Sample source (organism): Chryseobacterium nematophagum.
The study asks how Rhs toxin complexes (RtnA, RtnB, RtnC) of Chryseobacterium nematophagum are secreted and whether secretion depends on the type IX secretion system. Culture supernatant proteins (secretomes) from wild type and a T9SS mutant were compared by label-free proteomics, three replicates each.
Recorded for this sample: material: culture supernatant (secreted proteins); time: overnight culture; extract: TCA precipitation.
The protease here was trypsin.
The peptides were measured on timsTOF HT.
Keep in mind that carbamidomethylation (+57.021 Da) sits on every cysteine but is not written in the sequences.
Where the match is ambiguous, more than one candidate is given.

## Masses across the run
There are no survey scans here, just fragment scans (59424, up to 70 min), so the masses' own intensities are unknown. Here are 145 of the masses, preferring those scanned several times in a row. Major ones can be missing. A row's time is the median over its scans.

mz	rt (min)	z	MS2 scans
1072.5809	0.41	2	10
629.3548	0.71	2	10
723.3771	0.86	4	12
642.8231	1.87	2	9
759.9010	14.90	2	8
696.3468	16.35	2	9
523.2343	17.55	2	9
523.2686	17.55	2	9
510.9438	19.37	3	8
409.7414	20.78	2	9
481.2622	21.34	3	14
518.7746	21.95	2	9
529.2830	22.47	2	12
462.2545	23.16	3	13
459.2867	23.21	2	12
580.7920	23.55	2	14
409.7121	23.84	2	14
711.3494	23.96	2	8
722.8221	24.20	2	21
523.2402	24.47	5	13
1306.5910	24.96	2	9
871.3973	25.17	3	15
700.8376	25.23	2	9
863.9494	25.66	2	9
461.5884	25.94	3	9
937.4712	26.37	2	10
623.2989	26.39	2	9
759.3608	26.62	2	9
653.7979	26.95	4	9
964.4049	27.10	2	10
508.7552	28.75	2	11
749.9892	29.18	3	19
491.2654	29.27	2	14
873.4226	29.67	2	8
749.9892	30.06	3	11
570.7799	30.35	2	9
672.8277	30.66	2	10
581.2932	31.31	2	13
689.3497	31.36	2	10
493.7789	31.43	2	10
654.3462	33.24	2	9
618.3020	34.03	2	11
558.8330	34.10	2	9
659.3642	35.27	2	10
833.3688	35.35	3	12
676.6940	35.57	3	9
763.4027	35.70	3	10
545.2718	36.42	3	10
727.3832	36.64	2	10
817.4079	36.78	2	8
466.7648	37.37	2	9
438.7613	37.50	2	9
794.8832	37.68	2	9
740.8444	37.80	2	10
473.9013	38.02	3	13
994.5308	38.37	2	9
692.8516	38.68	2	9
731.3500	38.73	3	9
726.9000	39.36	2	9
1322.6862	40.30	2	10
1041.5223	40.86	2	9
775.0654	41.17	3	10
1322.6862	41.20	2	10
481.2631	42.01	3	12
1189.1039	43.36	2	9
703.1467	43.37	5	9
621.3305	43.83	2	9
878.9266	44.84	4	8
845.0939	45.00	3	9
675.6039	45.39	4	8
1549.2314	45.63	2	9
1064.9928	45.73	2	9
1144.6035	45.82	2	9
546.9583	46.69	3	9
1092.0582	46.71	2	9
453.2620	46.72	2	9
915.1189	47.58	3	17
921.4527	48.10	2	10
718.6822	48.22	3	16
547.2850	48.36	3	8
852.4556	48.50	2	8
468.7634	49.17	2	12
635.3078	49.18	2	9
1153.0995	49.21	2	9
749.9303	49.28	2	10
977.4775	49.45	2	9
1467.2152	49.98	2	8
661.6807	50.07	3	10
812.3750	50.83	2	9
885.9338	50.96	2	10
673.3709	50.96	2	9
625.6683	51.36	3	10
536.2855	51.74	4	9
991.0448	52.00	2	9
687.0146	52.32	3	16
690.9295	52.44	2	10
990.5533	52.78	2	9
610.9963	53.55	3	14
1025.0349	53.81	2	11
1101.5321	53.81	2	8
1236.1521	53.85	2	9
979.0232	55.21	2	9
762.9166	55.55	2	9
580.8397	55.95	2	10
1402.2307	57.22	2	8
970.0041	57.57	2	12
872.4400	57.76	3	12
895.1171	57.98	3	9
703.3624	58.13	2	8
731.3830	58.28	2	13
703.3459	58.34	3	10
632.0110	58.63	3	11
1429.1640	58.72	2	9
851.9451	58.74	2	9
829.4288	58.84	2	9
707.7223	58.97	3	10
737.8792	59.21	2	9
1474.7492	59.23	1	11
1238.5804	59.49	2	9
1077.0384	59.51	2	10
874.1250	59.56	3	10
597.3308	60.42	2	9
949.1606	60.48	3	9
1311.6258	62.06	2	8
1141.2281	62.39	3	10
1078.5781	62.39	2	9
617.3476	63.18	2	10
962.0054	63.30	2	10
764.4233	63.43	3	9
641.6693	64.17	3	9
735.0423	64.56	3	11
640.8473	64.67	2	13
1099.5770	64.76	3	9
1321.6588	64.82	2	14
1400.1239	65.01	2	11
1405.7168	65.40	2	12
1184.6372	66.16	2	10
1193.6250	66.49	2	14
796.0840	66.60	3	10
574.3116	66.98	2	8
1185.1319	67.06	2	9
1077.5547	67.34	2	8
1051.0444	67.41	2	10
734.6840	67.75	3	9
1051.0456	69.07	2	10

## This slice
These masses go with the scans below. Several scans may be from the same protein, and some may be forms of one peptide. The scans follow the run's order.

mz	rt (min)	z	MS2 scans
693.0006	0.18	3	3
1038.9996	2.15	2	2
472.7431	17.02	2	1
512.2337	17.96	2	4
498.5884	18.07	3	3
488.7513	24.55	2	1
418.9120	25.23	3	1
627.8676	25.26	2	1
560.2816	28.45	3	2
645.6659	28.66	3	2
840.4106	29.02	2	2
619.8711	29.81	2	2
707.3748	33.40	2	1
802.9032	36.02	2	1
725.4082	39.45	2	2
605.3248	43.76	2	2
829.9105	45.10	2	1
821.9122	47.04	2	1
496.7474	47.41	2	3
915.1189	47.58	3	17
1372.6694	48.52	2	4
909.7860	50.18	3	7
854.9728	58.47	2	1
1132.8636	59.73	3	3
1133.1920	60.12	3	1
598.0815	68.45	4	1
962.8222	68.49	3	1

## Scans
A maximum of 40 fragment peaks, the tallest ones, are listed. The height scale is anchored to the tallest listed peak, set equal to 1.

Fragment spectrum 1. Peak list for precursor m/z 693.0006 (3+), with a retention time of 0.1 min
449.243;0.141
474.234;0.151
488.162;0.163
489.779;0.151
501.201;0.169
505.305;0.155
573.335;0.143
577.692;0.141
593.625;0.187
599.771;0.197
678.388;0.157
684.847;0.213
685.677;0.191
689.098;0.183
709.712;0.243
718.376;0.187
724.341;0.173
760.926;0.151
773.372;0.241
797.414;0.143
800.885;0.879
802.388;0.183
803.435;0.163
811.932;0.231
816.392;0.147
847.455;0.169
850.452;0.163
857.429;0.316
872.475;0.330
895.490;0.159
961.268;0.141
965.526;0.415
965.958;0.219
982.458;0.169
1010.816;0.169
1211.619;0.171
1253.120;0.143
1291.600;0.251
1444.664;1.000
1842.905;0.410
Best match: FSEIGVVFSEDAHYSVYK, 90%
Protein: Aspartate aminotransferase family protein (D1632_01490, A0A3M7LGL5)
Annotated peaks:
449.243;0.141 unknown
474.234;0.151 unknown
488.162;0.163 unknown
489.779;0.151 unknown
501.201;0.169 unknown
505.305;0.155 unknown
573.335;0.143 unknown
577.692;0.141 unknown
593.625;0.187 unknown
599.771;0.197 y10++
678.388;0.157 unknown
684.847;0.213 unknown
685.677;0.191 unknown
689.098;0.183 unknown
709.712;0.243 unknown
718.376;0.187 unknown
724.341;0.173 unknown
760.926;0.151 unknown
773.372;0.241 unknown
797.414;0.143 unknown
800.885;0.879 y14++
802.388;0.183 unknown
803.435;0.163 unknown
811.932;0.231 unknown
816.392;0.147 unknown
847.455;0.169 unknown
850.452;0.163 unknown
857.429;0.316 y15++
872.475;0.330 unknown
895.490;0.159 unknown
961.268;0.141 unknown
965.526;0.415 unknown
965.958;0.219 b17++
982.458;0.169 y8
1010.816;0.169 unknown
1211.619;0.171 unknown
1253.120;0.143 unknown
1291.600;0.251 unknown
1444.664;1.000 y12
1842.905;0.410 y16

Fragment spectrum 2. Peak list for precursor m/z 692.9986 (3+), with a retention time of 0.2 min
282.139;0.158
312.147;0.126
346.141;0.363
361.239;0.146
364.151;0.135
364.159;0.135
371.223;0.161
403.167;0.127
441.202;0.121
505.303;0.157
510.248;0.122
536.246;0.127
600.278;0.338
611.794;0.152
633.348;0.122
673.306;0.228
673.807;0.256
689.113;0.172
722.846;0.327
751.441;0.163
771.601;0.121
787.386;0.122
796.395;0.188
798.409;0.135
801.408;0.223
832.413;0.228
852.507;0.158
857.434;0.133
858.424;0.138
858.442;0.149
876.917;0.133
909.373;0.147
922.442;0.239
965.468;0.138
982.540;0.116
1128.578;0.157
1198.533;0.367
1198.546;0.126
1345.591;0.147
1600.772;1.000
Best match: FSEIGVVFSEDAHYSVYK, 90%
Protein: Aspartate aminotransferase family protein (D1632_01490, A0A3M7LGL5)
Annotated peaks:
282.139;0.158 unknown
312.147;0.126 unknown
346.141;0.363 b3-H2O
361.239;0.146 unknown
364.151;0.135 b3
364.159;0.135 unknown
371.223;0.161 unknown
403.167;0.127 unknown
441.202;0.121 unknown
505.303;0.157 unknown
510.248;0.122 unknown
536.246;0.127 unknown
600.278;0.338 unknown
611.794;0.152 unknown
633.348;0.122 unknown
673.306;0.228 y11++
673.807;0.256 y11++ M+1
689.113;0.172 unknown
722.846;0.327 y12++
751.441;0.163 unknown
771.601;0.121 unknown
787.386;0.122 unknown
796.395;0.188 y6
798.409;0.135 unknown
801.408;0.223 unknown
832.413;0.228 unknown
852.507;0.158 unknown
857.434;0.133 y15++
858.424;0.138 unknown
858.442;0.149 unknown
876.917;0.133 unknown
909.373;0.147 unknown
922.442;0.239 unknown
965.468;0.138 y17++
982.540;0.116 unknown
1128.578;0.157 unknown
1198.533;0.367 y10
1198.546;0.126 unknown
1345.591;0.147 y11
1600.772;1.000 y14

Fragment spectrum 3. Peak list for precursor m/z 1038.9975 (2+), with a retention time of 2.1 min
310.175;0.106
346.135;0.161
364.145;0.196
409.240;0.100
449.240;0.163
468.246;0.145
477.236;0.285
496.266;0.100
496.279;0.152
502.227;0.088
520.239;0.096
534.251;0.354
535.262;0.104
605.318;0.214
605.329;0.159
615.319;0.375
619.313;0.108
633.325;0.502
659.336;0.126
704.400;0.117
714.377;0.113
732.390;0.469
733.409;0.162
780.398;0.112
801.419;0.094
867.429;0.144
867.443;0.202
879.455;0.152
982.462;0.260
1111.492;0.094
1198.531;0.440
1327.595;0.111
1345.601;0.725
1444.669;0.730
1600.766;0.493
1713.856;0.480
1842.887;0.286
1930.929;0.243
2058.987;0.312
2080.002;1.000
Same neutral mass as scan 1, at another charge, but 2 min later. Recurring here: that scan's y8, y12 and y16.
Best match: FSEIGVVFSEDAHYSVYK, 99%
Protein: Aspartate aminotransferase family protein (D1632_01490, A0A3M7LGL5)
Annotated peaks:
310.175;0.106 y2
346.135;0.161 b3-H2O
364.145;0.196 b3
409.240;0.100 y3
449.240;0.163 a4
468.246;0.145 unknown
477.236;0.285 b4
496.266;0.100 unknown
496.279;0.152 y4
502.227;0.088 unknown
520.239;0.096 unknown
534.251;0.354 b5
535.262;0.104 unknown
605.318;0.214 unknown
605.329;0.159 a6
615.319;0.375 b6-H2O
619.313;0.108 unknown
633.325;0.502 b6
659.336;0.126 y5
704.400;0.117 a7
714.377;0.113 b7-H2O
732.390;0.469 b7
733.409;0.162 unknown
780.398;0.112 unknown
801.419;0.094 unknown
867.429;0.144 y7
867.443;0.202 unknown
879.455;0.152 b8
982.462;0.260 y8
1111.492;0.094 y9
1198.531;0.440 y10
1327.595;0.111 y11-H2O
1345.601;0.725 y11
1444.669;0.730 y12
1600.766;0.493 y14
1713.856;0.480 y15
1842.887;0.286 y16
1930.929;0.243 unknown
2058.987;0.312 unknown
2080.002;1.000 unknown

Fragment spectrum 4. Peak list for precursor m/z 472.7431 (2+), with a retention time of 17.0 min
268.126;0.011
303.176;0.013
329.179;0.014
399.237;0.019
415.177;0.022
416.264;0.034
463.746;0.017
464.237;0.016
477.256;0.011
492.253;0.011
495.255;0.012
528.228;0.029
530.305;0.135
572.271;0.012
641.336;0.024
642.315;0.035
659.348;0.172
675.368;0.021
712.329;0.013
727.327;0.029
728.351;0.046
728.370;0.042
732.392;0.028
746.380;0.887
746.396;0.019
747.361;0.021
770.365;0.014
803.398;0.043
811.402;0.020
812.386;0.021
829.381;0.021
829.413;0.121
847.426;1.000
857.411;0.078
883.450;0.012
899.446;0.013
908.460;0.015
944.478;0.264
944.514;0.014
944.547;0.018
Best match: PTSENLQR, 99%
Protein: DUF4377 domain-containing protein (D1632_17330, A0A3M7L5R5)
Annotated peaks:
268.126;0.011 b3-H2O
303.176;0.013 y2
329.179;0.014 unknown
399.237;0.019 y3-NH3
415.177;0.022 b4
416.264;0.034 y3
463.746;0.017 precursor-H2O++
464.237;0.016 precursor-NH3++
477.256;0.011 unknown
492.253;0.011 unknown
495.255;0.012 unknown
528.228;0.029 unknown
530.305;0.135 y4
572.271;0.012 unknown
641.336;0.024 y5-H2O
642.315;0.035 b6
659.348;0.172 y5
675.368;0.021 unknown
712.329;0.013 unknown
727.327;0.029 unknown
728.351;0.046 unknown
728.370;0.042 y6-H2O
732.392;0.028 unknown
746.380;0.887 y6
746.396;0.019 unknown
747.361;0.021 unknown
770.365;0.014 b7
803.398;0.043 unknown
811.402;0.020 unknown
812.386;0.021 unknown
829.381;0.021 unknown
829.413;0.121 y7-H2O
847.426;1.000 y7
857.411;0.078 unknown
883.450;0.012 unknown
899.446;0.013 unknown
908.460;0.015 unknown
944.478;0.264 precursor
944.514;0.014 unknown
944.547;0.018 unknown

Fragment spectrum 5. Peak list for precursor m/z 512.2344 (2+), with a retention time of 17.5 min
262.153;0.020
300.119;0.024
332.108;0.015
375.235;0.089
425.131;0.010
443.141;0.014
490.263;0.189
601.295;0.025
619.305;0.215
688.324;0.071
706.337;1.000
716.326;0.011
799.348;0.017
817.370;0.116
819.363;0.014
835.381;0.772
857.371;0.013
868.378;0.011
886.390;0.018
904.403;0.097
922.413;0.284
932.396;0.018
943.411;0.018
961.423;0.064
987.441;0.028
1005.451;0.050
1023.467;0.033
Best match: TSESEDLSR, 99%
Protein: DUF4377 domain-containing protein (D1632_17330, A0A3M7L5R5)
Annotated peaks:
262.153;0.020 y2
300.119;0.024 b3-H2O
332.108;0.015 internal-SED
375.235;0.089 y3
425.131;0.010 unknown
443.141;0.014 unknown
490.263;0.189 y4
601.295;0.025 y5-H2O
619.305;0.215 y5
688.324;0.071 y6-H2O
706.337;1.000 y6
716.326;0.011 unknown
799.348;0.017 unknown
817.370;0.116 y7-H2O
819.363;0.014 unknown
835.381;0.772 y7
857.371;0.013 unknown
868.378;0.011 unknown
886.390;0.018 unknown
904.403;0.097 y8-H2O
922.413;0.284 y8
932.396;0.018 unknown
943.411;0.018 unknown
961.423;0.064 unknown
987.441;0.028 unknown
1005.451;0.050 unknown
1023.467;0.033 precursor

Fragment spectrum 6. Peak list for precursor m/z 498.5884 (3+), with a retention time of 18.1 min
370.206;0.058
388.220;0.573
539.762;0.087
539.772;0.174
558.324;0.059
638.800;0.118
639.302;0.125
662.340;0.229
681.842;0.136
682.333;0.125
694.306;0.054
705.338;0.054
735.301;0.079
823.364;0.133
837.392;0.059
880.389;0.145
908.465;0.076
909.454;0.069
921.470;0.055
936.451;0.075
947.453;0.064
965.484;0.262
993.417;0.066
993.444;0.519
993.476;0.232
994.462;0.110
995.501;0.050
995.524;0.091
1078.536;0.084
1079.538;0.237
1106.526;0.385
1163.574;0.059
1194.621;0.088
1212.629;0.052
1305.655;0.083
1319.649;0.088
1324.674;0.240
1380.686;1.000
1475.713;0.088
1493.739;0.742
Best match: none found

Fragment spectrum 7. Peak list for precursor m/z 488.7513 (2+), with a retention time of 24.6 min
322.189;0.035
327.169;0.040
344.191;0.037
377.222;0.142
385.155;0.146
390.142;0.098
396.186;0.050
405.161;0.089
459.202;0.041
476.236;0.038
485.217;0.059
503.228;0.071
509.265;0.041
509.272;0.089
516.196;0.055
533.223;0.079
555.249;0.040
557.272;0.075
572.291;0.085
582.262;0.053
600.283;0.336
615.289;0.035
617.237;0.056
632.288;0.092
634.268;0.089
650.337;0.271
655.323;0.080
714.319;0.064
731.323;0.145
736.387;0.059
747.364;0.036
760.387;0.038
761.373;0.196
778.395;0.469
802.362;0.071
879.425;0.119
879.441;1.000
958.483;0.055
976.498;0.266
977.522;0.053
Best match: PTQCLMVK, 99%
Protein: DUF4377 domain-containing protein (D1632_17330, A0A3M7L5R5)
Annotated peaks:
322.189;0.035 unknown
327.169;0.040 b3
344.191;0.037 unknown
377.222;0.142 y3
385.155;0.146 unknown
390.142;0.098 internal-TQC
396.186;0.050 unknown
405.161;0.089 internal-CLM
459.202;0.041 unknown
476.236;0.038 unknown
485.217;0.059 unknown
503.228;0.071 internal-TQCL
509.265;0.041 unknown
509.272;0.089 unknown
516.196;0.055 unknown
533.223;0.079 internal-QCLM
555.249;0.040 unknown
557.272;0.075 unknown
572.291;0.085 a5
582.262;0.053 unknown
600.283;0.336 b5
615.289;0.035 unknown
617.237;0.056 unknown
632.288;0.092 unknown
634.268;0.089 unknown
650.337;0.271 y5
655.323;0.080 unknown
714.319;0.064 unknown
731.323;0.145 b6
736.387;0.059 unknown
747.364;0.036 unknown
760.387;0.038 unknown
761.373;0.196 y6-NH3
778.395;0.469 y6
802.362;0.071 unknown
879.425;0.119 unknown
879.441;1.000 y7
958.483;0.055 unknown
976.498;0.266 precursor
977.522;0.053 unknown

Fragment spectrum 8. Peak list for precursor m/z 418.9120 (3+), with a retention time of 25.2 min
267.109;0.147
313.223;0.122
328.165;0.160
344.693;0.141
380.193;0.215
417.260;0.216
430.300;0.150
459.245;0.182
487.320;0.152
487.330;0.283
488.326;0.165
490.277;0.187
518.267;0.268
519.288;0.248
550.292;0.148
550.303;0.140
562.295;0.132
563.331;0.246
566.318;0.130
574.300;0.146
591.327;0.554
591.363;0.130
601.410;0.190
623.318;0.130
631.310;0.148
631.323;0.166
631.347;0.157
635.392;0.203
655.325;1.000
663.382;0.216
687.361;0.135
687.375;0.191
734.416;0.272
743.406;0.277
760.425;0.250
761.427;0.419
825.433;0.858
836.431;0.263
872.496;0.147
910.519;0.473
Best match: M(ox)KLEHIGIAVK, 90%
Protein: Methylmalonyl-CoA epimerase (mce, A0A3M7LE78)
Annotated peaks:
267.109;0.147 unknown
313.223;0.122 unknown
328.165;0.160 b5++
344.693;0.141 unknown
380.193;0.215 internal-LEH
417.260;0.216 unknown
430.300;0.150 y4
459.245;0.182 unknown
487.320;0.152 y5
487.330;0.283 unknown
488.326;0.165 unknown
490.277;0.187 unknown
518.267;0.268 b4
519.288;0.248 unknown
550.292;0.148 unknown
550.303;0.140 unknown
562.295;0.132 unknown
563.331;0.246 unknown
566.318;0.130 unknown
574.300;0.146 unknown
591.327;0.554 b5-CH4SO
591.363;0.130 unknown
601.410;0.190 unknown
623.318;0.130 unknown
631.310;0.148 unknown
631.323;0.166 unknown
631.347;0.157 unknown
635.392;0.203 unknown
655.325;1.000 b5
663.382;0.216 unknown
687.361;0.135 unknown
687.375;0.191 unknown
734.416;0.272 unknown
743.406;0.277 unknown
760.425;0.250 unknown
761.427;0.419 b7-CH4SO
825.433;0.858 b7
836.431;0.263 unknown
872.496;0.147 unknown
910.519;0.473 unknown

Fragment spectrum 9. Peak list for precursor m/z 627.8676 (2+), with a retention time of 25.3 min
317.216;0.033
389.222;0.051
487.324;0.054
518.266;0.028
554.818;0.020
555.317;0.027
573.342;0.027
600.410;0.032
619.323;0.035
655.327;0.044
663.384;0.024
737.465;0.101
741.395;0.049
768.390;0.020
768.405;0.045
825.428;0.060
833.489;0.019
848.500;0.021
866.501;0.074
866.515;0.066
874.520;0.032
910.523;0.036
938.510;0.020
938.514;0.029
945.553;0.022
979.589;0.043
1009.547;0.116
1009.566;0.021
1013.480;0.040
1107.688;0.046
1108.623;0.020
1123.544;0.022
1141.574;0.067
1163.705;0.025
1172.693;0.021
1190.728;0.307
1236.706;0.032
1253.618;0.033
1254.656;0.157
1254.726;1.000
Same neutral mass as scan 8, at another charge and at about the same time. The peaks in common include that scan's b4, b5, b7 and y5.
Best match: M(ox)KLEHIGIAVK, 99%
Protein: Methylmalonyl-CoA epimerase (mce, A0A3M7LE78)
Annotated peaks:
317.216;0.033 y3
389.222;0.051 b3
487.324;0.054 y5
518.266;0.028 b4
554.818;0.020 b10++
555.317;0.027 b10++ M+1
573.342;0.027 unknown
600.410;0.032 y6
619.323;0.035 unknown
655.327;0.044 b5
663.384;0.024 unknown
737.465;0.101 y7
741.395;0.049 unknown
768.390;0.020 unknown
768.405;0.045 b6
825.428;0.060 b7
833.489;0.019 unknown
848.500;0.021 y8-H2O
866.501;0.074 unknown
866.515;0.066 y8
874.520;0.032 b8-CH4SO
910.523;0.036 a8
938.510;0.020 unknown
938.514;0.029 b8
945.553;0.022 b9-CH4SO
979.589;0.043 y9
1009.547;0.116 b9
1009.566;0.021 unknown
1013.480;0.040 unknown
1107.688;0.046 y10
1108.623;0.020 b10
1123.544;0.022 unknown
1141.574;0.067 unknown
1163.705;0.025 unknown
1172.693;0.021 unknown
1190.728;0.307 unknown
1236.706;0.032 unknown
1253.618;0.033 unknown
1254.656;0.157 unknown
1254.726;1.000 precursor

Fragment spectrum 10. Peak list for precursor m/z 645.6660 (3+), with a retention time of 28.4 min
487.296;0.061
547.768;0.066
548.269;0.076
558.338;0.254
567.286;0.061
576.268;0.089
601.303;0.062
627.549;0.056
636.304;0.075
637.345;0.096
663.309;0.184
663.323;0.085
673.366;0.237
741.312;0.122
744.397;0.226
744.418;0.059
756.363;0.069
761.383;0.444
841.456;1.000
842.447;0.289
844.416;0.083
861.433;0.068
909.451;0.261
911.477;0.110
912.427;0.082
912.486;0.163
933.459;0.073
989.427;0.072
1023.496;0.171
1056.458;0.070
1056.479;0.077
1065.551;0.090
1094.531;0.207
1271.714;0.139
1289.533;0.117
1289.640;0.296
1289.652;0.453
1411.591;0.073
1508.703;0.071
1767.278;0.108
Best match: VRYEN(deam)VFNAPADAPSKR, 90%
Protein: DUF4377 domain-containing protein (D1632_17330, A0A3M7L5R5)
Annotated peaks:
487.296;0.061 y4
547.768;0.066 b9++
548.269;0.076 b9++ M+1
558.338;0.254 y5
567.286;0.061 unknown
576.268;0.089 unknown
601.303;0.062 unknown
627.549;0.056 unknown
636.304;0.075 unknown
637.345;0.096 unknown
663.309;0.184 b5
663.323;0.085 unknown
673.366;0.237 y6
741.312;0.122 unknown
744.397;0.226 y7
744.418;0.059 unknown
756.363;0.069 unknown
761.383;0.444 unknown
841.456;1.000 y8
842.447;0.289 unknown
844.416;0.083 unknown
861.433;0.068 unknown
909.451;0.261 b7
911.477;0.110 unknown
912.427;0.082 unknown
912.486;0.163 y9
933.459;0.073 unknown
989.427;0.072 unknown
1023.496;0.171 b8
1056.458;0.070 unknown
1056.479;0.077 unknown
1065.551;0.090 unknown
1094.531;0.207 b9
1271.714;0.139 unknown
1289.533;0.117 unknown
1289.640;0.296 unknown
1289.652;0.453 unknown
1411.591;0.073 unknown
1508.703;0.071 unknown
1767.278;0.108 unknown

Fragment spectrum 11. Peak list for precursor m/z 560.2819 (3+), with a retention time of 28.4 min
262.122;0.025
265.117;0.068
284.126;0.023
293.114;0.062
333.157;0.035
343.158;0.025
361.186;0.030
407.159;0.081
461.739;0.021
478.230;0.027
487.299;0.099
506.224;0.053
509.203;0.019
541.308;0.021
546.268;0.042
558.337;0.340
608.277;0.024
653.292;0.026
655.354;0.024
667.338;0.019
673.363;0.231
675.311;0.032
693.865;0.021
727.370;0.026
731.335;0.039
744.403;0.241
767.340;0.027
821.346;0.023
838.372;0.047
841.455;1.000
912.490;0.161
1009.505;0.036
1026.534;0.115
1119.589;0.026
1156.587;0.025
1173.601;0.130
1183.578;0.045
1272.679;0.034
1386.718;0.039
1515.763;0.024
Compared with scan 10, this peptide measures about 256.15 Da lighter. The peaks in common include that scan's y4, y5, y6, y7, y8 and y9. Shifted by that mass: scan 10's b5 to 407.16 (b3 here), b7 to 653.29 (b5 here), b8 to 767.34 (b6 here), b9 to 838.37 (b7 here).
Best match: YENVFNAPADAPSKR, 99%
Protein: DUF4377 domain-containing protein (D1632_17330, A0A3M7L5R5)
Annotated peaks:
262.122;0.025 internal-FN
265.117;0.068 a2
284.126;0.023 internal-PAD
293.114;0.062 b2
333.157;0.035 internal-FNA
343.158;0.025 unknown
361.186;0.030 internal-NVF
407.159;0.081 b3
461.739;0.021 unknown
478.230;0.027 a4
487.299;0.099 y4
506.224;0.053 b4
509.203;0.019 unknown
541.308;0.021 y5-NH3
546.268;0.042 unknown
558.337;0.340 y5
608.277;0.024 unknown
653.292;0.026 b5
655.354;0.024 y6-H2O
667.338;0.019 unknown
673.363;0.231 y6
675.311;0.032 unknown
693.865;0.021 y13++
727.370;0.026 y7-NH3
731.335;0.039 unknown
744.403;0.241 y7
767.340;0.027 b6
821.346;0.023 b7-NH3
838.372;0.047 b7
841.455;1.000 y8
912.490;0.161 y9
1009.505;0.036 y10-NH3
1026.534;0.115 y10
1119.589;0.026 unknown
1156.587;0.025 y11-NH3
1173.601;0.130 y11
1183.578;0.045 unknown
1272.679;0.034 y12
1386.718;0.039 y13
1515.763;0.024 y14

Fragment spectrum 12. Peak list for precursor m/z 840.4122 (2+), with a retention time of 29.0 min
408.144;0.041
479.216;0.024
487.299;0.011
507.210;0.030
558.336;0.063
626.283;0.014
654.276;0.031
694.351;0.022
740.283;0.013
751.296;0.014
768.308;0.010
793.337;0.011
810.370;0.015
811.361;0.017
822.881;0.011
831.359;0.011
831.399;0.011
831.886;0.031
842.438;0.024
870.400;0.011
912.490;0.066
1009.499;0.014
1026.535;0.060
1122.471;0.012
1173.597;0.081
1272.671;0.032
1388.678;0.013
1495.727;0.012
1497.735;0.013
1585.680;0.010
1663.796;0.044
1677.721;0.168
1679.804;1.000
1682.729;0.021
Compared with scan 11, this peptide measures about 0.99 Da heavier. The peaks in common include scan 11's y4, y5, y9, y10, y11 and y12. Shifted by that mass, divided by the ion's charge: scan 11's b3 to 408.14, b4 to 507.21, b5 to 654.28, y13++ to 694.35.
Best match: YEN(deam)VFNAPADAPSKR, 99%
Protein: DUF4377 domain-containing protein (D1632_17330, A0A3M7L5R5)
Annotated peaks:
408.144;0.041 b3
479.216;0.024 a4
487.299;0.011 y4
507.210;0.030 b4
558.336;0.063 y5
626.283;0.014 a5
654.276;0.031 b5
694.351;0.022 y13++
740.283;0.013 unknown
751.296;0.014 b6-NH3
768.308;0.010 unknown
793.337;0.011 unknown
810.370;0.015 unknown
811.361;0.017 unknown
822.881;0.011 unknown
831.359;0.011 unknown
831.399;0.011 precursor-H2O++
831.886;0.031 precursor-NH3++
842.438;0.024 unknown
870.400;0.011 unknown
912.490;0.066 y9
1009.499;0.014 y10-NH3
1026.535;0.060 y10
1122.471;0.012 b10
1173.597;0.081 y11
1272.671;0.032 y12
1388.678;0.013 unknown
1495.727;0.012 unknown
1497.735;0.013 unknown
1585.680;0.010 unknown
1663.796;0.044 unknown
1677.721;0.168 unknown
1679.804;1.000 precursor
1682.729;0.021 unknown

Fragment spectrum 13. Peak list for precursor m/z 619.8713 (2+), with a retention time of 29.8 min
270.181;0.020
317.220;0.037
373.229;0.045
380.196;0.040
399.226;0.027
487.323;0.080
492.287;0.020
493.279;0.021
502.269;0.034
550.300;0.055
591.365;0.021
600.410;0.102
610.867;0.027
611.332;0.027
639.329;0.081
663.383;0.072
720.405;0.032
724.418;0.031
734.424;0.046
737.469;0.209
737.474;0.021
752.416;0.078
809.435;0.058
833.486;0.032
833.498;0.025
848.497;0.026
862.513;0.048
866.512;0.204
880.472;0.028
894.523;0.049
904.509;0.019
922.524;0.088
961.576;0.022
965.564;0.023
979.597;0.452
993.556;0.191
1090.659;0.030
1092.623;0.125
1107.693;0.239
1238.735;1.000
Relative to scan 8, the neutral mass is about 15.99 Da lighter. Shared peaks include that scan's y5. Moved by the same mass: scan 8's b4 to 502.27, b5 to 639.33, b7 to 809.44.
Best match: MKLEHIGIAVK, 99%
Protein: Methylmalonyl-CoA epimerase (mce, A0A3M7LE78)
Annotated peaks:
270.181;0.020 unknown
317.220;0.037 y3
373.229;0.045 b3
380.196;0.040 internal-LEH
399.226;0.027 unknown
487.323;0.080 y5
492.287;0.020 unknown
493.279;0.021 internal-LEHI
502.269;0.034 b4
550.300;0.055 unknown
591.365;0.021 unknown
600.410;0.102 y6
610.867;0.027 precursor-H2O++
611.332;0.027 a5
639.329;0.081 b5
663.383;0.072 unknown
720.405;0.032 unknown
724.418;0.031 a6
734.424;0.046 unknown
737.469;0.209 y7
737.474;0.021 unknown
752.416;0.078 b6
809.435;0.058 b7
833.486;0.032 unknown
833.498;0.025 unknown
848.497;0.026 y8-H2O
862.513;0.048 unknown
866.512;0.204 y8
880.472;0.028 unknown
894.523;0.049 a8
904.509;0.019 b8-H2O
922.524;0.088 b8
961.576;0.022 y9-H2O
965.564;0.023 a9
979.597;0.452 y9
993.556;0.191 b9
1090.659;0.030 y10-NH3
1092.623;0.125 b10
1107.693;0.239 y10
1238.735;1.000 precursor

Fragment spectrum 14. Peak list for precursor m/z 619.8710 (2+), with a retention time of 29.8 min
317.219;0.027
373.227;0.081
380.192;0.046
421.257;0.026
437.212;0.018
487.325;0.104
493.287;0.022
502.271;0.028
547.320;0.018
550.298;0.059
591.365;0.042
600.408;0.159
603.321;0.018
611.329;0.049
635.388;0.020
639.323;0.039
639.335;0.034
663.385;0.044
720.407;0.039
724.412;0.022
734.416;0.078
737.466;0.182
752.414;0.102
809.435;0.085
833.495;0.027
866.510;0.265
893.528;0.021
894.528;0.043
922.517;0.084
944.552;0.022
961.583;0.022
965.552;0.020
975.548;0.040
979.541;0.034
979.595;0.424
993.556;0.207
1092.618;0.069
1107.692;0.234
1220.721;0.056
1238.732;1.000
Same precursor as scan 13 and at about the same time. Recurring here: that scan's b10, y3, y5, y6, y7, y8, y9 and y10.
Best match: MKLEHIGIAVK, 99%
Protein: Methylmalonyl-CoA epimerase (mce, A0A3M7LE78)
Annotated peaks:
317.219;0.027 y3
373.227;0.081 b3
380.192;0.046 internal-LEH
421.257;0.026 internal-HIGI
437.212;0.018 internal-EHIG
487.325;0.104 y5
493.287;0.022 unknown
502.271;0.028 b4
547.320;0.018 unknown
550.298;0.059 unknown
591.365;0.042 unknown
600.408;0.159 y6
603.321;0.018 unknown
611.329;0.049 unknown
635.388;0.020 unknown
639.323;0.039 b5
639.335;0.034 unknown
663.385;0.044 unknown
720.407;0.039 unknown
724.412;0.022 unknown
734.416;0.078 unknown
737.466;0.182 y7
752.414;0.102 b6
809.435;0.085 b7
833.495;0.027 unknown
866.510;0.265 y8
893.528;0.021 unknown
894.528;0.043 a8
922.517;0.084 b8
944.552;0.022 unknown
961.583;0.022 y9-H2O
965.552;0.020 unknown
975.548;0.040 b9-H2O
979.541;0.034 unknown
979.595;0.424 y9
993.556;0.207 b9
1092.618;0.069 b10
1107.692;0.234 y10
1220.721;0.056 unknown
1238.732;1.000 precursor

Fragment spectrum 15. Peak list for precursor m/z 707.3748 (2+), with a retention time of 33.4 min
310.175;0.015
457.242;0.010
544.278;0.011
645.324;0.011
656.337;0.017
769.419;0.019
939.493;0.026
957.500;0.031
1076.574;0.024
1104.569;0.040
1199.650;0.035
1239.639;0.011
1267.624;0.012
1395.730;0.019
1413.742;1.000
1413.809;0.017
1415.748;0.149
Best match: VDREGVITSFYK, 99%
Protein: Methylmalonyl-CoA epimerase (mce, A0A3M7LE78)
Annotated peaks:
310.175;0.015 y2
457.242;0.010 y3
544.278;0.011 y4
645.324;0.011 y5
656.337;0.017 b6
769.419;0.019 b7
939.493;0.026 b9-H2O
957.500;0.031 b9
1076.574;0.024 a10
1104.569;0.040 b10
1199.650;0.035 y10
1239.639;0.011 a11
1267.624;0.012 b11
1395.730;0.019 unknown
1413.742;1.000 precursor
1413.809;0.017 unknown
1415.748;0.149 unknown

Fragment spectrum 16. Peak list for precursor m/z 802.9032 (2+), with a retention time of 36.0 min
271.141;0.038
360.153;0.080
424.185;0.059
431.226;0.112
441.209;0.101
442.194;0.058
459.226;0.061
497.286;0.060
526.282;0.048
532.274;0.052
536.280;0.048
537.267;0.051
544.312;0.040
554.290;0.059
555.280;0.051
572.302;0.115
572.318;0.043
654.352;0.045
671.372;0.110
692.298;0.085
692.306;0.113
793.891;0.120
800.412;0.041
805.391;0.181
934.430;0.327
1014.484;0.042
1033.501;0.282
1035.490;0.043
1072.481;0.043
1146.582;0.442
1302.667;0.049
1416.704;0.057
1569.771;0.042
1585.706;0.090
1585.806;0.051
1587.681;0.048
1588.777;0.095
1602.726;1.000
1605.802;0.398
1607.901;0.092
Best match: STNGVLVELCQEKQ, 99%
Protein: Methylmalonyl-CoA epimerase (mce, A0A3M7LE78)
Annotated peaks:
271.141;0.038 internal-NGV
360.153;0.080 b4
424.185;0.059 unknown
431.226;0.112 a5
441.209;0.101 b5-H2O
442.194;0.058 b5-NH3
459.226;0.061 b5
497.286;0.060 unknown
526.282;0.048 unknown
532.274;0.052 y4
536.280;0.048 unknown
537.267;0.051 unknown
544.312;0.040 a6
554.290;0.059 b6-H2O
555.280;0.051 b6-NH3
572.302;0.115 b6
572.318;0.043 unknown
654.352;0.045 b7-NH3
671.372;0.110 b7
692.298;0.085 unknown
692.306;0.113 y5
793.891;0.120 precursor-H2O++
800.412;0.041 b8
805.391;0.181 y6
934.430;0.327 y7
1014.484;0.042 unknown
1033.501;0.282 y8
1035.490;0.043 unknown
1072.481;0.043 unknown
1146.582;0.442 y9
1302.667;0.049 y11
1416.704;0.057 y12
1569.771;0.042 unknown
1585.706;0.090 unknown
1585.806;0.051 unknown
1587.681;0.048 unknown
1588.777;0.095 unknown
1602.726;1.000 unknown
1605.802;0.398 unknown
1607.901;0.092 unknown

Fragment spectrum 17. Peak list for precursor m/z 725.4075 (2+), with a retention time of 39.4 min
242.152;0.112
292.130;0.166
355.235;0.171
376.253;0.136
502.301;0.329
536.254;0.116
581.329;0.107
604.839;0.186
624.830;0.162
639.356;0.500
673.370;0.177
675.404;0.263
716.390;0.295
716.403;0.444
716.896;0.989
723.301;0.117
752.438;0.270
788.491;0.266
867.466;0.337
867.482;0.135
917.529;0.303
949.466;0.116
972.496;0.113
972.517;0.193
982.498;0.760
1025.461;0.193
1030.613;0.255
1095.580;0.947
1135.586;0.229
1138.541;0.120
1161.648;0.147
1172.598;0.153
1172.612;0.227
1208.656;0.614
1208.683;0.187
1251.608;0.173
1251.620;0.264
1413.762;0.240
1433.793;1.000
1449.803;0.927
Best match: QILLDDLHNQLK, 99%
Protein: Aspartate aminotransferase family protein (D1632_01490, A0A3M7LGL5)
Annotated peaks:
242.152;0.112 b2
292.130;0.166 unknown
355.235;0.171 b3
376.253;0.136 unknown
502.301;0.329 y4
536.254;0.116 unknown
581.329;0.107 unknown
604.839;0.186 y10++
624.830;0.162 unknown
639.356;0.500 y5
673.370;0.177 unknown
675.404;0.263 unknown
716.390;0.295 unknown
716.403;0.444 precursor-H2O++
716.896;0.989 precursor-NH3++
723.301;0.117 unknown
752.438;0.270 y6
788.491;0.266 unknown
867.466;0.337 y7
867.482;0.135 unknown
917.529;0.303 unknown
949.466;0.116 unknown
972.496;0.113 unknown
972.517;0.193 unknown
982.498;0.760 y8
1025.461;0.193 unknown
1030.613;0.255 unknown
1095.580;0.947 y9
1135.586;0.229 unknown
1138.541;0.120 unknown
1161.648;0.147 unknown
1172.598;0.153 unknown
1172.612;0.227 b10-H2O
1208.656;0.614 y10
1208.683;0.187 unknown
1251.608;0.173 unknown
1251.620;0.264 unknown
1413.762;0.240 unknown
1433.793;1.000 unknown
1449.803;0.927 precursor

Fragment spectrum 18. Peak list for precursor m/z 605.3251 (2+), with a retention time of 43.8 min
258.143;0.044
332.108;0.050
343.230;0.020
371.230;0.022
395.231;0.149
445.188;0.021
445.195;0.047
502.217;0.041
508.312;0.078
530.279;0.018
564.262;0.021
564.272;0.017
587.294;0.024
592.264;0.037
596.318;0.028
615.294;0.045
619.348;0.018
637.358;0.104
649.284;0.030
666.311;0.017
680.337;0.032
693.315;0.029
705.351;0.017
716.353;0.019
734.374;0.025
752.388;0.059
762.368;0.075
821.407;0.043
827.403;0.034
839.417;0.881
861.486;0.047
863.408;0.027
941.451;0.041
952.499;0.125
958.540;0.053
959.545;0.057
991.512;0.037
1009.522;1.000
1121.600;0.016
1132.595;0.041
Best match: SLGISDELFTK, 99%
Protein: Methylmalonyl-CoA epimerase (mce, A0A3M7LE78)
Annotated peaks:
258.143;0.044 b3
332.108;0.050 internal-SDE
343.230;0.020 unknown
371.230;0.022 b4
395.231;0.149 y3
445.188;0.021 unknown
445.195;0.047 internal-ISDE
502.217;0.041 unknown
508.312;0.078 y4
530.279;0.018 unknown
564.262;0.021 unknown
564.272;0.017 unknown
587.294;0.024 unknown
592.264;0.037 unknown
596.318;0.028 precursor-H2O++
615.294;0.045 unknown
619.348;0.018 y5-H2O
637.358;0.104 y5
649.284;0.030 unknown
666.311;0.017 unknown
680.337;0.032 unknown
693.315;0.029 unknown
705.351;0.017 unknown
716.353;0.019 unknown
734.374;0.025 y6-H2O
752.388;0.059 y6
762.368;0.075 unknown
821.407;0.043 y7-H2O
827.403;0.034 unknown
839.417;0.881 y7
861.486;0.047 unknown
863.408;0.027 unknown
941.451;0.041 unknown
952.499;0.125 y8
958.540;0.053 unknown
959.545;0.057 unknown
991.512;0.037 y9-H2O
1009.522;1.000 y9
1121.600;0.016 unknown
1132.595;0.041 unknown

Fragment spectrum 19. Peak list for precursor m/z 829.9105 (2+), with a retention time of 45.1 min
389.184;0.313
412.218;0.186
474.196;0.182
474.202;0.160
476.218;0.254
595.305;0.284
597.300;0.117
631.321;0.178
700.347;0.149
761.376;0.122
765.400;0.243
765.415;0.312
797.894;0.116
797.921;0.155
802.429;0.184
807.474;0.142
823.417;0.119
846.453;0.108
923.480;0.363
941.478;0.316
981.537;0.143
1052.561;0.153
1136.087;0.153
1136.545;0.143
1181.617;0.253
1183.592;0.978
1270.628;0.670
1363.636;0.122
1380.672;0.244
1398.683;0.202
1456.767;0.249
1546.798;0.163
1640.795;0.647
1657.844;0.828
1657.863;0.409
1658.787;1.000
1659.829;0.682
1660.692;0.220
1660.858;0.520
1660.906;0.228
Best match: M(ox)LQSPYGTGIFLCR, 90%
Protein: Aspartate aminotransferase family protein (D1632_01490, A0A3M7LGL5)
Annotated peaks:
389.184;0.313 b3
412.218;0.186 b4-CH4SO
474.196;0.182 unknown
474.202;0.160 unknown
476.218;0.254 b4
595.305;0.284 y4
597.300;0.117 unknown
631.321;0.178 unknown
700.347;0.149 unknown
761.376;0.122 unknown
765.400;0.243 y6
765.415;0.312 unknown
797.894;0.116 unknown
797.921;0.155 unknown
802.429;0.184 unknown
807.474;0.142 unknown
823.417;0.119 unknown
846.453;0.108 unknown
923.480;0.363 y8
941.478;0.316 unknown
981.537;0.143 unknown
1052.561;0.153 unknown
1136.087;0.153 unknown
1136.545;0.143 unknown
1181.617;0.253 unknown
1183.592;0.978 y10
1270.628;0.670 y11
1363.636;0.122 unknown
1380.672;0.244 y12-H2O
1398.683;0.202 y12
1456.767;0.249 unknown
1546.798;0.163 unknown
1640.795;0.647 unknown
1657.844;0.828 unknown
1657.863;0.409 unknown
1658.787;1.000 unknown
1659.829;0.682 unknown
1660.692;0.220 unknown
1660.858;0.520 unknown
1660.906;0.228 unknown

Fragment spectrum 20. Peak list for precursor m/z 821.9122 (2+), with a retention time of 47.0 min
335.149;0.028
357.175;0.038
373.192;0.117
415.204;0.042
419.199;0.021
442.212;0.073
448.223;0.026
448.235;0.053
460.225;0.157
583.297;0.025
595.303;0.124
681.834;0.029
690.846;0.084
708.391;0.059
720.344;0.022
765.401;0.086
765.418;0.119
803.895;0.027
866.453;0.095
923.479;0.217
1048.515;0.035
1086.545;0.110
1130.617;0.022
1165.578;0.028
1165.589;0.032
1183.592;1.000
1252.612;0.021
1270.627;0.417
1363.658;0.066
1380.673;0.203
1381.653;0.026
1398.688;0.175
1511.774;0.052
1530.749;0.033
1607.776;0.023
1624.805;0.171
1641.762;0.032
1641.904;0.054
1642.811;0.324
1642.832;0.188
Against scan 19, this peptide measures about 16.00 Da lighter. Recurring here: scan 19's y4, y6, y8, y10, y11 and y12. Moved by the same mass: scan 19's b3 to 373.19, b4 to 460.23.
Best match: MLQSPYGTGIFLCR, 99%
Protein: Aspartate aminotransferase family protein (D1632_01490, A0A3M7LGL5)
Annotated peaks:
335.149;0.028 y2
357.175;0.038 unknown
373.192;0.117 b3
415.204;0.042 unknown
419.199;0.021 unknown
442.212;0.073 b4-H2O
448.223;0.026 unknown
448.235;0.053 y3
460.225;0.157 b4
583.297;0.025 y10-H2O++
595.303;0.124 y4
681.834;0.029 unknown
690.846;0.084 y12-H2O++
708.391;0.059 y5
720.344;0.022 b6
765.401;0.086 y6
765.418;0.119 unknown
803.895;0.027 unknown
866.453;0.095 y7
923.479;0.217 y8
1048.515;0.035 b10
1086.545;0.110 y9
1130.617;0.022 unknown
1165.578;0.028 y10-H2O
1165.589;0.032 unknown
1183.592;1.000 y10
1252.612;0.021 y11-H2O
1270.627;0.417 y11
1363.658;0.066 unknown
1380.673;0.203 y12-H2O
1381.653;0.026 y12-NH3
1398.688;0.175 y12
1511.774;0.052 y13
1530.749;0.033 unknown
1607.776;0.023 unknown
1624.805;0.171 unknown
1641.762;0.032 unknown
1641.904;0.054 unknown
1642.811;0.324 precursor
1642.832;0.188 unknown

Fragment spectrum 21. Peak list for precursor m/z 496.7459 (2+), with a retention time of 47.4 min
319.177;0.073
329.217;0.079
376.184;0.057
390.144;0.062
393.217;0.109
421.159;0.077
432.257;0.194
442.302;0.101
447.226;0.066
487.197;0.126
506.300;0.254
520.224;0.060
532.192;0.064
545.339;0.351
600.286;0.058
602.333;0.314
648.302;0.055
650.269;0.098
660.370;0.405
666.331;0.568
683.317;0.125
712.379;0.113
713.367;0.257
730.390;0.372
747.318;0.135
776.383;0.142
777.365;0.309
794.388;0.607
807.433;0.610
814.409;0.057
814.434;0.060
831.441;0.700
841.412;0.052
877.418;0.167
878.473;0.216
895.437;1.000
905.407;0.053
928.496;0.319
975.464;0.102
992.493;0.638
Relative to scan 7, this peptide measures about 15.99 Da heavier. Shared peaks include scan 7's b5. Shifted by that mass: that scan's b6 to 747.32, y3 to 393.22, y5 to 666.33, y6 to 794.39, y7 to 895.44.
Best match: PTQCLM(ox)VK, 99%
Protein: DUF4377 domain-containing protein (D1632_17330, A0A3M7L5R5)
Annotated peaks:
319.177;0.073 unknown
329.217;0.079 y3-CH4SO
376.184;0.057 unknown
390.144;0.062 internal-TQC
393.217;0.109 y3
421.159;0.077 internal-CLM(ox)
432.257;0.194 unknown
442.302;0.101 y4-CH4SO
447.226;0.066 unknown
487.197;0.126 b4
506.300;0.254 y4
520.224;0.060 internal-CLM(ox)V
532.192;0.064 unknown
545.339;0.351 unknown
600.286;0.058 b5
602.333;0.314 y5-CH4SO
648.302;0.055 unknown
650.269;0.098 unknown
660.370;0.405 unknown
666.331;0.568 y5
683.317;0.125 b6-CH4SO
712.379;0.113 unknown
713.367;0.257 unknown
730.390;0.372 y6-CH4SO
747.318;0.135 b6
776.383;0.142 unknown
777.365;0.309 y6-NH3
794.388;0.607 y6
807.433;0.610 unknown
814.409;0.057 unknown
814.434;0.060 unknown
831.441;0.700 y7-CH4SO
841.412;0.052 unknown
877.418;0.167 unknown
878.473;0.216 unknown
895.437;1.000 y7
905.407;0.053 unknown
928.496;0.319 unknown
975.464;0.102 unknown
992.493;0.638 precursor

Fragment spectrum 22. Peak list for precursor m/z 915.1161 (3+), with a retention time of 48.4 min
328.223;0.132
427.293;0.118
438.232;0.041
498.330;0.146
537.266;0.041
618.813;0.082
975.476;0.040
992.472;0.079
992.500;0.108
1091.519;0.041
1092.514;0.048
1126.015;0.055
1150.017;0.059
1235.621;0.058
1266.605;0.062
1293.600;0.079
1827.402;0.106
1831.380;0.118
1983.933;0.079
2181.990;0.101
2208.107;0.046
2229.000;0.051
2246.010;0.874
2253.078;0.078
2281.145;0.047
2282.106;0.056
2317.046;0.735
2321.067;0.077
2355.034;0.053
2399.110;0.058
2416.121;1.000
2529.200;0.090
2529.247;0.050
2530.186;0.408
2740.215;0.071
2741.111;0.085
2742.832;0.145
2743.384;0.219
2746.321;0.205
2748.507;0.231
Best match: TLIVAPYTTHCYSPFPTQCLM(ox)VK, 90%
Protein: DUF4377 domain-containing protein (D1632_17330, A0A3M7L5R5)
Annotated peaks:
328.223;0.132 b3
427.293;0.118 b4
438.232;0.041 unknown
498.330;0.146 b5
537.266;0.041 unknown
618.813;0.082 y10++
975.476;0.040 b17++
992.472;0.079 unknown
992.500;0.108 y8
1091.519;0.041 unknown
1092.514;0.048 unknown
1126.015;0.055 unknown
1150.017;0.059 y19-H2O++
1235.621;0.058 unknown
1266.605;0.062 unknown
1293.600;0.079 unknown
1827.402;0.106 unknown
1831.380;0.118 unknown
1983.933;0.079 unknown
2181.990;0.101 unknown
2208.107;0.046 unknown
2229.000;0.051 y18-NH3
2246.010;0.874 y18
2253.078;0.078 unknown
2281.145;0.047 unknown
2282.106;0.056 unknown
2317.046;0.735 y19
2321.067;0.077 unknown
2355.034;0.053 unknown
2399.110;0.058 y20-NH3
2416.121;1.000 y20
2529.200;0.090 y21
2529.247;0.050 unknown
2530.186;0.408 unknown
2740.215;0.071 unknown
2741.111;0.085 unknown
2742.832;0.145 unknown
2743.384;0.219 unknown
2746.321;0.205 unknown
2748.507;0.231 unknown

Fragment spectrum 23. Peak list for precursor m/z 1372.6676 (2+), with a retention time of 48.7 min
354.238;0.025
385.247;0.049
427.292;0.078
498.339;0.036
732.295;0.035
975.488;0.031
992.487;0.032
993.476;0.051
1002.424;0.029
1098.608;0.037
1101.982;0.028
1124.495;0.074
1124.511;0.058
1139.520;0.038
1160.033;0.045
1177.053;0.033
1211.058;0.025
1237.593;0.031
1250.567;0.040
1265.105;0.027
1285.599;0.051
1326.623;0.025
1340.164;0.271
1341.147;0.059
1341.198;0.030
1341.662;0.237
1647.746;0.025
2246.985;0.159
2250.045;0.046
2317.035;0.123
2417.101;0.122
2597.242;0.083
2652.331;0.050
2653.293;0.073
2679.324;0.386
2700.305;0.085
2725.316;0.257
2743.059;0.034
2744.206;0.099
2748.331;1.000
Best match: unassigned

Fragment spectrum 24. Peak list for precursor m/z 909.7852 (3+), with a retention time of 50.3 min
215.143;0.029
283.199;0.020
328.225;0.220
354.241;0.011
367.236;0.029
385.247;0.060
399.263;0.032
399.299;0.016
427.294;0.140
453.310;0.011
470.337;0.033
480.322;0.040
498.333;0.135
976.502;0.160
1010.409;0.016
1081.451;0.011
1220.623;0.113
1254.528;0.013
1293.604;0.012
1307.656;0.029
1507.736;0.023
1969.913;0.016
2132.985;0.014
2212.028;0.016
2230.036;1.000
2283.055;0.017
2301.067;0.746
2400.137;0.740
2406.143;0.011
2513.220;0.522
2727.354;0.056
Against scan 22, this peptide measures about 15.99 Da lighter. Recurring here: scan 22's b3, b4 and b5. Shifted by that mass: that scan's y8 to 976.50, y18 to 2230.04, y19 to 2301.07, y20 to 2400.14, y21 to 2513.22.
Best match: TLIVAPYTTHCYSPFPTQCLMVK, 90%
Protein: DUF4377 domain-containing protein (D1632_17330, A0A3M7L5R5)
Annotated peaks:
215.143;0.029 b2
283.199;0.020 unknown
328.225;0.220 b3
354.241;0.011 unknown
367.236;0.029 unknown
385.247;0.060 unknown
399.263;0.032 unknown
399.299;0.016 a4
427.294;0.140 b4
453.310;0.011 unknown
470.337;0.033 a5
480.322;0.040 b5-H2O
498.333;0.135 b5
976.502;0.160 y8
1010.409;0.016 unknown
1081.451;0.011 unknown
1220.623;0.113 y10
1254.528;0.013 unknown
1293.604;0.012 unknown
1307.656;0.029 y11
1507.736;0.023 b13
1969.913;0.016 y16
2132.985;0.014 y17
2212.028;0.016 y18-H2O
2230.036;1.000 y18
2283.055;0.017 y19-H2O
2301.067;0.746 y19
2400.137;0.740 y20
2406.143;0.011 unknown
2513.220;0.522 y21
2727.354;0.056 precursor

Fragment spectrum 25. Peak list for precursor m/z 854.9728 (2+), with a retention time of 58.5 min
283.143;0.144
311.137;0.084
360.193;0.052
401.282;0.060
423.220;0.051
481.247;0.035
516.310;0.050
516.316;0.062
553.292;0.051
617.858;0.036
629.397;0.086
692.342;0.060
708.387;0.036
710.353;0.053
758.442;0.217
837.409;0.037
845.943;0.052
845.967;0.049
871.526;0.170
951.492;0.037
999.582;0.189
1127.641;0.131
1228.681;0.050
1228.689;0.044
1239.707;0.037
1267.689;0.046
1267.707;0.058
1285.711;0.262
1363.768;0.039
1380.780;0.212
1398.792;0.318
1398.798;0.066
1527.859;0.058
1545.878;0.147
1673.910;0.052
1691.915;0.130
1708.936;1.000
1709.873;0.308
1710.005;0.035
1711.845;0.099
Best match: YFLGTQQLELDLLR, 99%
Protein: Aspartate aminotransferase family protein (D1632_01490, A0A3M7LGL5)
Annotated peaks:
283.143;0.144 a2
311.137;0.084 b2
360.193;0.052 unknown
401.282;0.060 y3
423.220;0.051 unknown
481.247;0.035 b4
516.310;0.050 unknown
516.316;0.062 y4
553.292;0.051 unknown
617.858;0.036 unknown
629.397;0.086 y5
692.342;0.060 b6-H2O
708.387;0.036 unknown
710.353;0.053 b6
758.442;0.217 y6
837.409;0.037 unknown
845.943;0.052 unknown
845.967;0.049 precursor-H2O++
871.526;0.170 y7
951.492;0.037 b8
999.582;0.189 y8
1127.641;0.131 y9
1228.681;0.050 unknown
1228.689;0.044 y10
1239.707;0.037 unknown
1267.689;0.046 unknown
1267.707;0.058 y11-H2O
1285.711;0.262 y11
1363.768;0.039 unknown
1380.780;0.212 y12-H2O
1398.792;0.318 y12
1398.798;0.066 unknown
1527.859;0.058 y13-H2O
1545.878;0.147 y13
1673.910;0.052 unknown
1691.915;0.130 unknown
1708.936;1.000 precursor
1709.873;0.308 unknown
1710.005;0.035 unknown
1711.845;0.099 unknown

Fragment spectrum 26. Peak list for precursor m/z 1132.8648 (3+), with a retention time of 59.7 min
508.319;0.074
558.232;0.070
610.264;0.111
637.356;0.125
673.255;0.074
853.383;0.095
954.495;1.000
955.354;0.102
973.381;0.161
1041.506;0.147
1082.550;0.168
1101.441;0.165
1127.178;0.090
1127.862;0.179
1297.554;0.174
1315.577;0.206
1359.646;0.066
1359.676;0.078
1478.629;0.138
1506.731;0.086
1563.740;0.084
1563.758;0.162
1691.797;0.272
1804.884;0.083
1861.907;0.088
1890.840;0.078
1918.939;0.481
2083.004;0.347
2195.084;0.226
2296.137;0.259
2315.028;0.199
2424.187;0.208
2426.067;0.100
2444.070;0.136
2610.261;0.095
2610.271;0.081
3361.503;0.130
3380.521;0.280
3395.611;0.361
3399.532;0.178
Best match: ENQWDNWQTLYGGIQGFNYQPGYEYVVK, 99%
Protein: DUF4377 domain-containing protein (D1632_17330, A0A3M7L5R5)
Annotated peaks:
508.319;0.074 y4
558.232;0.070 b4
610.264;0.111 unknown
637.356;0.125 y5
673.255;0.074 b5
853.383;0.095 unknown
954.495;1.000 y8
955.354;0.102 unknown
973.381;0.161 b7
1041.506;0.147 y18++
1082.550;0.168 y9
1101.441;0.165 b8
1127.178;0.090 precursor-NH3+++
1127.862;0.179 unknown
1297.554;0.174 b10-H2O
1315.577;0.206 b10
1359.646;0.066 y11
1359.676;0.078 unknown
1478.629;0.138 b11
1506.731;0.086 y12
1563.740;0.084 y13
1563.758;0.162 unknown
1691.797;0.272 y14
1804.884;0.083 y15
1861.907;0.088 y16
1890.840;0.078 b16
1918.939;0.481 y17
2083.004;0.347 unknown
2195.084;0.226 y19
2296.137;0.259 y20
2315.028;0.199 b19
2424.187;0.208 y21
2426.067;0.100 b20-NH3
2444.070;0.136 unknown
2610.261;0.095 unknown
2610.271;0.081 y22
3361.503;0.130 unknown
3380.521;0.280 unknown
3395.611;0.361 unknown
3399.532;0.178 unknown

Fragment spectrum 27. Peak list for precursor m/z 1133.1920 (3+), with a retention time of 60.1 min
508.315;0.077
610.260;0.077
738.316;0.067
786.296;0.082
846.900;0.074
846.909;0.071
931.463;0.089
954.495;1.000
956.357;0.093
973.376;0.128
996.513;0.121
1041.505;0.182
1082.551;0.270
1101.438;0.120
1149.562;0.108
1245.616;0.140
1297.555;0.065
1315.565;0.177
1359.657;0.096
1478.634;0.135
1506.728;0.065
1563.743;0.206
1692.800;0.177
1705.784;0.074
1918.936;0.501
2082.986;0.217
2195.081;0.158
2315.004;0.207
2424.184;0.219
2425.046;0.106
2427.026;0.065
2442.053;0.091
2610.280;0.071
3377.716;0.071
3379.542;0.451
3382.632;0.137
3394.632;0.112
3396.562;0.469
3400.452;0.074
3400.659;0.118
Best match: ENQWDNWQTLYGGIQGFNYQPGYEYVVK as its M+1 isotope, 85%
Protein: DUF4377 domain-containing protein (D1632_17330, A0A3M7L5R5)
Annotated peaks:
508.315;0.077 y4
610.260;0.077 unknown
738.316;0.067 unknown
786.296;0.082 unknown
846.900;0.074 unknown
846.909;0.071 unknown
931.463;0.089 y16++
954.495;1.000 y8
956.357;0.093 b7-NH3
973.376;0.128 b7
996.513;0.121 unknown
1041.505;0.182 y18++
1082.551;0.270 y9
1101.438;0.120 b8
1149.562;0.108 unknown
1245.616;0.140 y10
1297.555;0.065 b10-H2O
1315.565;0.177 b10
1359.657;0.096 y11
1478.634;0.135 b11
1506.728;0.065 y12
1563.743;0.206 y13
1692.800;0.177 unknown
1705.784;0.074 b14
1918.936;0.501 y17
2082.986;0.217 unknown
2195.081;0.158 y19
2315.004;0.207 b19
2424.184;0.219 y21
2425.046;0.106 b20-H2O
2427.026;0.065 unknown
2442.053;0.091 unknown
2610.280;0.071 y22
3377.716;0.071 unknown
3379.542;0.451 unknown
3382.632;0.137 unknown
3394.632;0.112 unknown
3396.562;0.469 precursor
3400.452;0.074 unknown
3400.659;0.118 unknown

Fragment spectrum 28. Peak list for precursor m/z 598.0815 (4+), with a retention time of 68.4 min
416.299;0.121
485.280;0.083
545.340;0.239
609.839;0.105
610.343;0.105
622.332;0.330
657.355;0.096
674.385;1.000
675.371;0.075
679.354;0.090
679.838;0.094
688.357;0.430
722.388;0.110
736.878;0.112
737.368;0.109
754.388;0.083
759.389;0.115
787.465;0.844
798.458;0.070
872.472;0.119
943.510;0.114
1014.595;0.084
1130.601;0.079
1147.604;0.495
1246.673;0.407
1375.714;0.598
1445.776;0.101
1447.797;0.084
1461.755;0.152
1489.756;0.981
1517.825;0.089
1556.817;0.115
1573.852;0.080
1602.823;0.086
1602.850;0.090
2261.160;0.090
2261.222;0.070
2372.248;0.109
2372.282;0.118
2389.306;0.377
Best match: KGEGIHHLAFGVENILEEIKR, 99%
Protein: Methylmalonyl-CoA epimerase (mce, A0A3M7LE78)
Annotated peaks:
416.299;0.121 y3
485.280;0.083 b5
545.340;0.239 y4
609.839;0.105 unknown
610.343;0.105 unknown
622.332;0.330 b6
657.355;0.096 y5-NH3
674.385;1.000 y5
675.371;0.075 unknown
679.354;0.090 b13-H2O++
679.838;0.094 b13-NH3++
688.357;0.430 b13++
722.388;0.110 unknown
736.878;0.112 b14-NH3++
737.368;0.109 unknown
754.388;0.083 unknown
759.389;0.115 b7
787.465;0.844 y6
798.458;0.070 unknown
872.472;0.119 b8
943.510;0.114 b9
1014.595;0.084 y8
1130.601;0.079 unknown
1147.604;0.495 b11
1246.673;0.407 b12
1375.714;0.598 b13
1445.776;0.101 unknown
1447.797;0.084 unknown
1461.755;0.152 a14
1489.756;0.981 b14
1517.825;0.089 y13
1556.817;0.115 unknown
1573.852;0.080 unknown
1602.823;0.086 unknown
1602.850;0.090 b15
2261.160;0.090 unknown
2261.222;0.070 y20
2372.248;0.109 unknown
2372.282;0.118 unknown
2389.306;0.377 precursor

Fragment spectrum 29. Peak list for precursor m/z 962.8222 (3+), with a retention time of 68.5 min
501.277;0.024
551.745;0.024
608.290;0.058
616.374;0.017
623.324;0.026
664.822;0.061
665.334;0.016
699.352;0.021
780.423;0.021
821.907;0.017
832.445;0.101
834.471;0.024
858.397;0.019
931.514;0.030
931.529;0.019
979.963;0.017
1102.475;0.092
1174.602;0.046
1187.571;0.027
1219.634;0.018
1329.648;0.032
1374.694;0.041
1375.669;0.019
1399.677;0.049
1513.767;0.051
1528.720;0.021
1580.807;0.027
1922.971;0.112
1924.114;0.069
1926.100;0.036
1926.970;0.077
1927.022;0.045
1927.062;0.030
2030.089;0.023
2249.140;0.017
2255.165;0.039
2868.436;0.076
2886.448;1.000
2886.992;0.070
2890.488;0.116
Best match: YYRNPYMNIIAIEANEVSEELAKR, 90%
Protein: Aspartate aminotransferase family protein (D1632_01490, A0A3M7LGL5)
Annotated peaks:
501.277;0.024 unknown
551.745;0.024 b8++
608.290;0.058 b9++
616.374;0.017 y5
623.324;0.026 y11++
664.822;0.061 b10++
665.334;0.016 unknown
699.352;0.021 unknown
780.423;0.021 unknown
821.907;0.017 unknown
832.445;0.101 y7
834.471;0.024 unknown
858.397;0.019 unknown
931.514;0.030 y8
931.529;0.019 unknown
979.963;0.017 unknown
1102.475;0.092 b8
1174.602;0.046 y10
1187.571;0.027 unknown
1219.634;0.018 unknown
1329.648;0.032 unknown
1374.694;0.041 y12
1375.669;0.019 unknown
1399.677;0.049 b11
1513.767;0.051 unknown
1528.720;0.021 unknown
1580.807;0.027 unknown
1922.971;0.112 unknown
1924.114;0.069 unknown
1926.100;0.036 unknown
1926.970;0.077 unknown
1927.022;0.045 unknown
1927.062;0.030 unknown
2030.089;0.023 y18
2249.140;0.017 unknown
2255.165;0.039 unknown
2868.436;0.076 unknown
2886.448;1.000 precursor
2886.992;0.070 unknown
2890.488;0.116 unknown

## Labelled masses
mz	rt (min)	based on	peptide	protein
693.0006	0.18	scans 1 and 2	FSEIGVVFSEDAHYSVYK	Aspartate aminotransferase family protein (A0A3M7LGL5)
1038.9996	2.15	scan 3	FSEIGVVFSEDAHYSVYK	Aspartate aminotransferase family protein (A0A3M7LGL5)
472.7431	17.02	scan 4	PTSENLQR	DUF4377 domain-containing protein (A0A3M7L5R5)
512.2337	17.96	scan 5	TSESEDLSR	DUF4377 domain-containing protein (A0A3M7L5R5)
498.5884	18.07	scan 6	unassigned	-
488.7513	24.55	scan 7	PTQCLMVK	DUF4377 domain-containing protein (A0A3M7L5R5)
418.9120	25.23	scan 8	M(ox)KLEHIGIAVK	mce
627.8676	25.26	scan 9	M(ox)KLEHIGIAVK	mce
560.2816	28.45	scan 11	YENVFNAPADAPSKR	DUF4377 domain-containing protein (A0A3M7L5R5)
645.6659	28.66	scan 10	VRYEN(deam)VFNAPADAPSKR	DUF4377 domain-containing protein (A0A3M7L5R5)
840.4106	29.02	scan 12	YEN(deam)VFNAPADAPSKR	DUF4377 domain-containing protein (A0A3M7L5R5)
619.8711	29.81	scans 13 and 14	MKLEHIGIAVK	mce
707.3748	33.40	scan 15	VDREGVITSFYK	mce
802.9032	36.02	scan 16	STNGVLVELCQEKQ	mce
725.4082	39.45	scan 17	QILLDDLHNQLK	Aspartate aminotransferase family protein (A0A3M7LGL5)
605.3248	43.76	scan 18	SLGISDELFTK	mce
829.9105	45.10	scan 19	M(ox)LQSPYGTGIFLCR	Aspartate aminotransferase family protein (A0A3M7LGL5)
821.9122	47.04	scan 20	MLQSPYGTGIFLCR	Aspartate aminotransferase family protein (A0A3M7LGL5)
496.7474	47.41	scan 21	PTQCLM(ox)VK	DUF4377 domain-containing protein (A0A3M7L5R5)
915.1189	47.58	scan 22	TLIVAPYTTHCYSPFPTQCLM(ox)VK	DUF4377 domain-containing protein (A0A3M7L5R5)
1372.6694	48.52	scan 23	unassigned	-
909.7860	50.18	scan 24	TLIVAPYTTHCYSPFPTQCLMVK	DUF4377 domain-containing protein (A0A3M7L5R5)
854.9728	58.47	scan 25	YFLGTQQLELDLLR	Aspartate aminotransferase family protein (A0A3M7LGL5)
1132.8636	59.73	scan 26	ENQWDNWQTLYGGIQGFNYQPGYEYVVK	DUF4377 domain-containing protein (A0A3M7L5R5)
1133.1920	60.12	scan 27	ENQWDNWQTLYGGIQGFNYQPGYEYVVK as its M+1 isotope	DUF4377 domain-containing protein (A0A3M7L5R5)
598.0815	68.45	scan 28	KGEGIHHLAFGVENILEEIKR	mce
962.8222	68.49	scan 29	YYRNPYMNIIAIEANEVSEELAKR	Aspartate aminotransferase family protein (A0A3M7LGL5)

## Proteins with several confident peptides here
- Scans 1, 2, 3, 17, 19, 20, 25 and 29: 5 peptides of Aspartate aminotransferase family protein (D1632_01490, A0A3M7LGL5). These scans cover residues 76-89, 134-151, 171-182, 262-275 and 346-369 of its 417 residues.
- Scans 4, 5, 7, 10, 11, 12, 21, 22, 24, 26 and 27: 7 peptides of DUF4377 domain-containing protein (D1632_17330, A0A3M7L5R5). These scans cover residues 30-46 and 96-163 of its 177 residues.
- Scans 8, 9, 13, 14, 15, 16, 18 and 28: 5 peptides of Methylmalonyl-CoA epimerase (mce, A0A3M7LE78). These scans cover residues 1-22, 34-45, 70-90 and 119-132 of its 132 residues.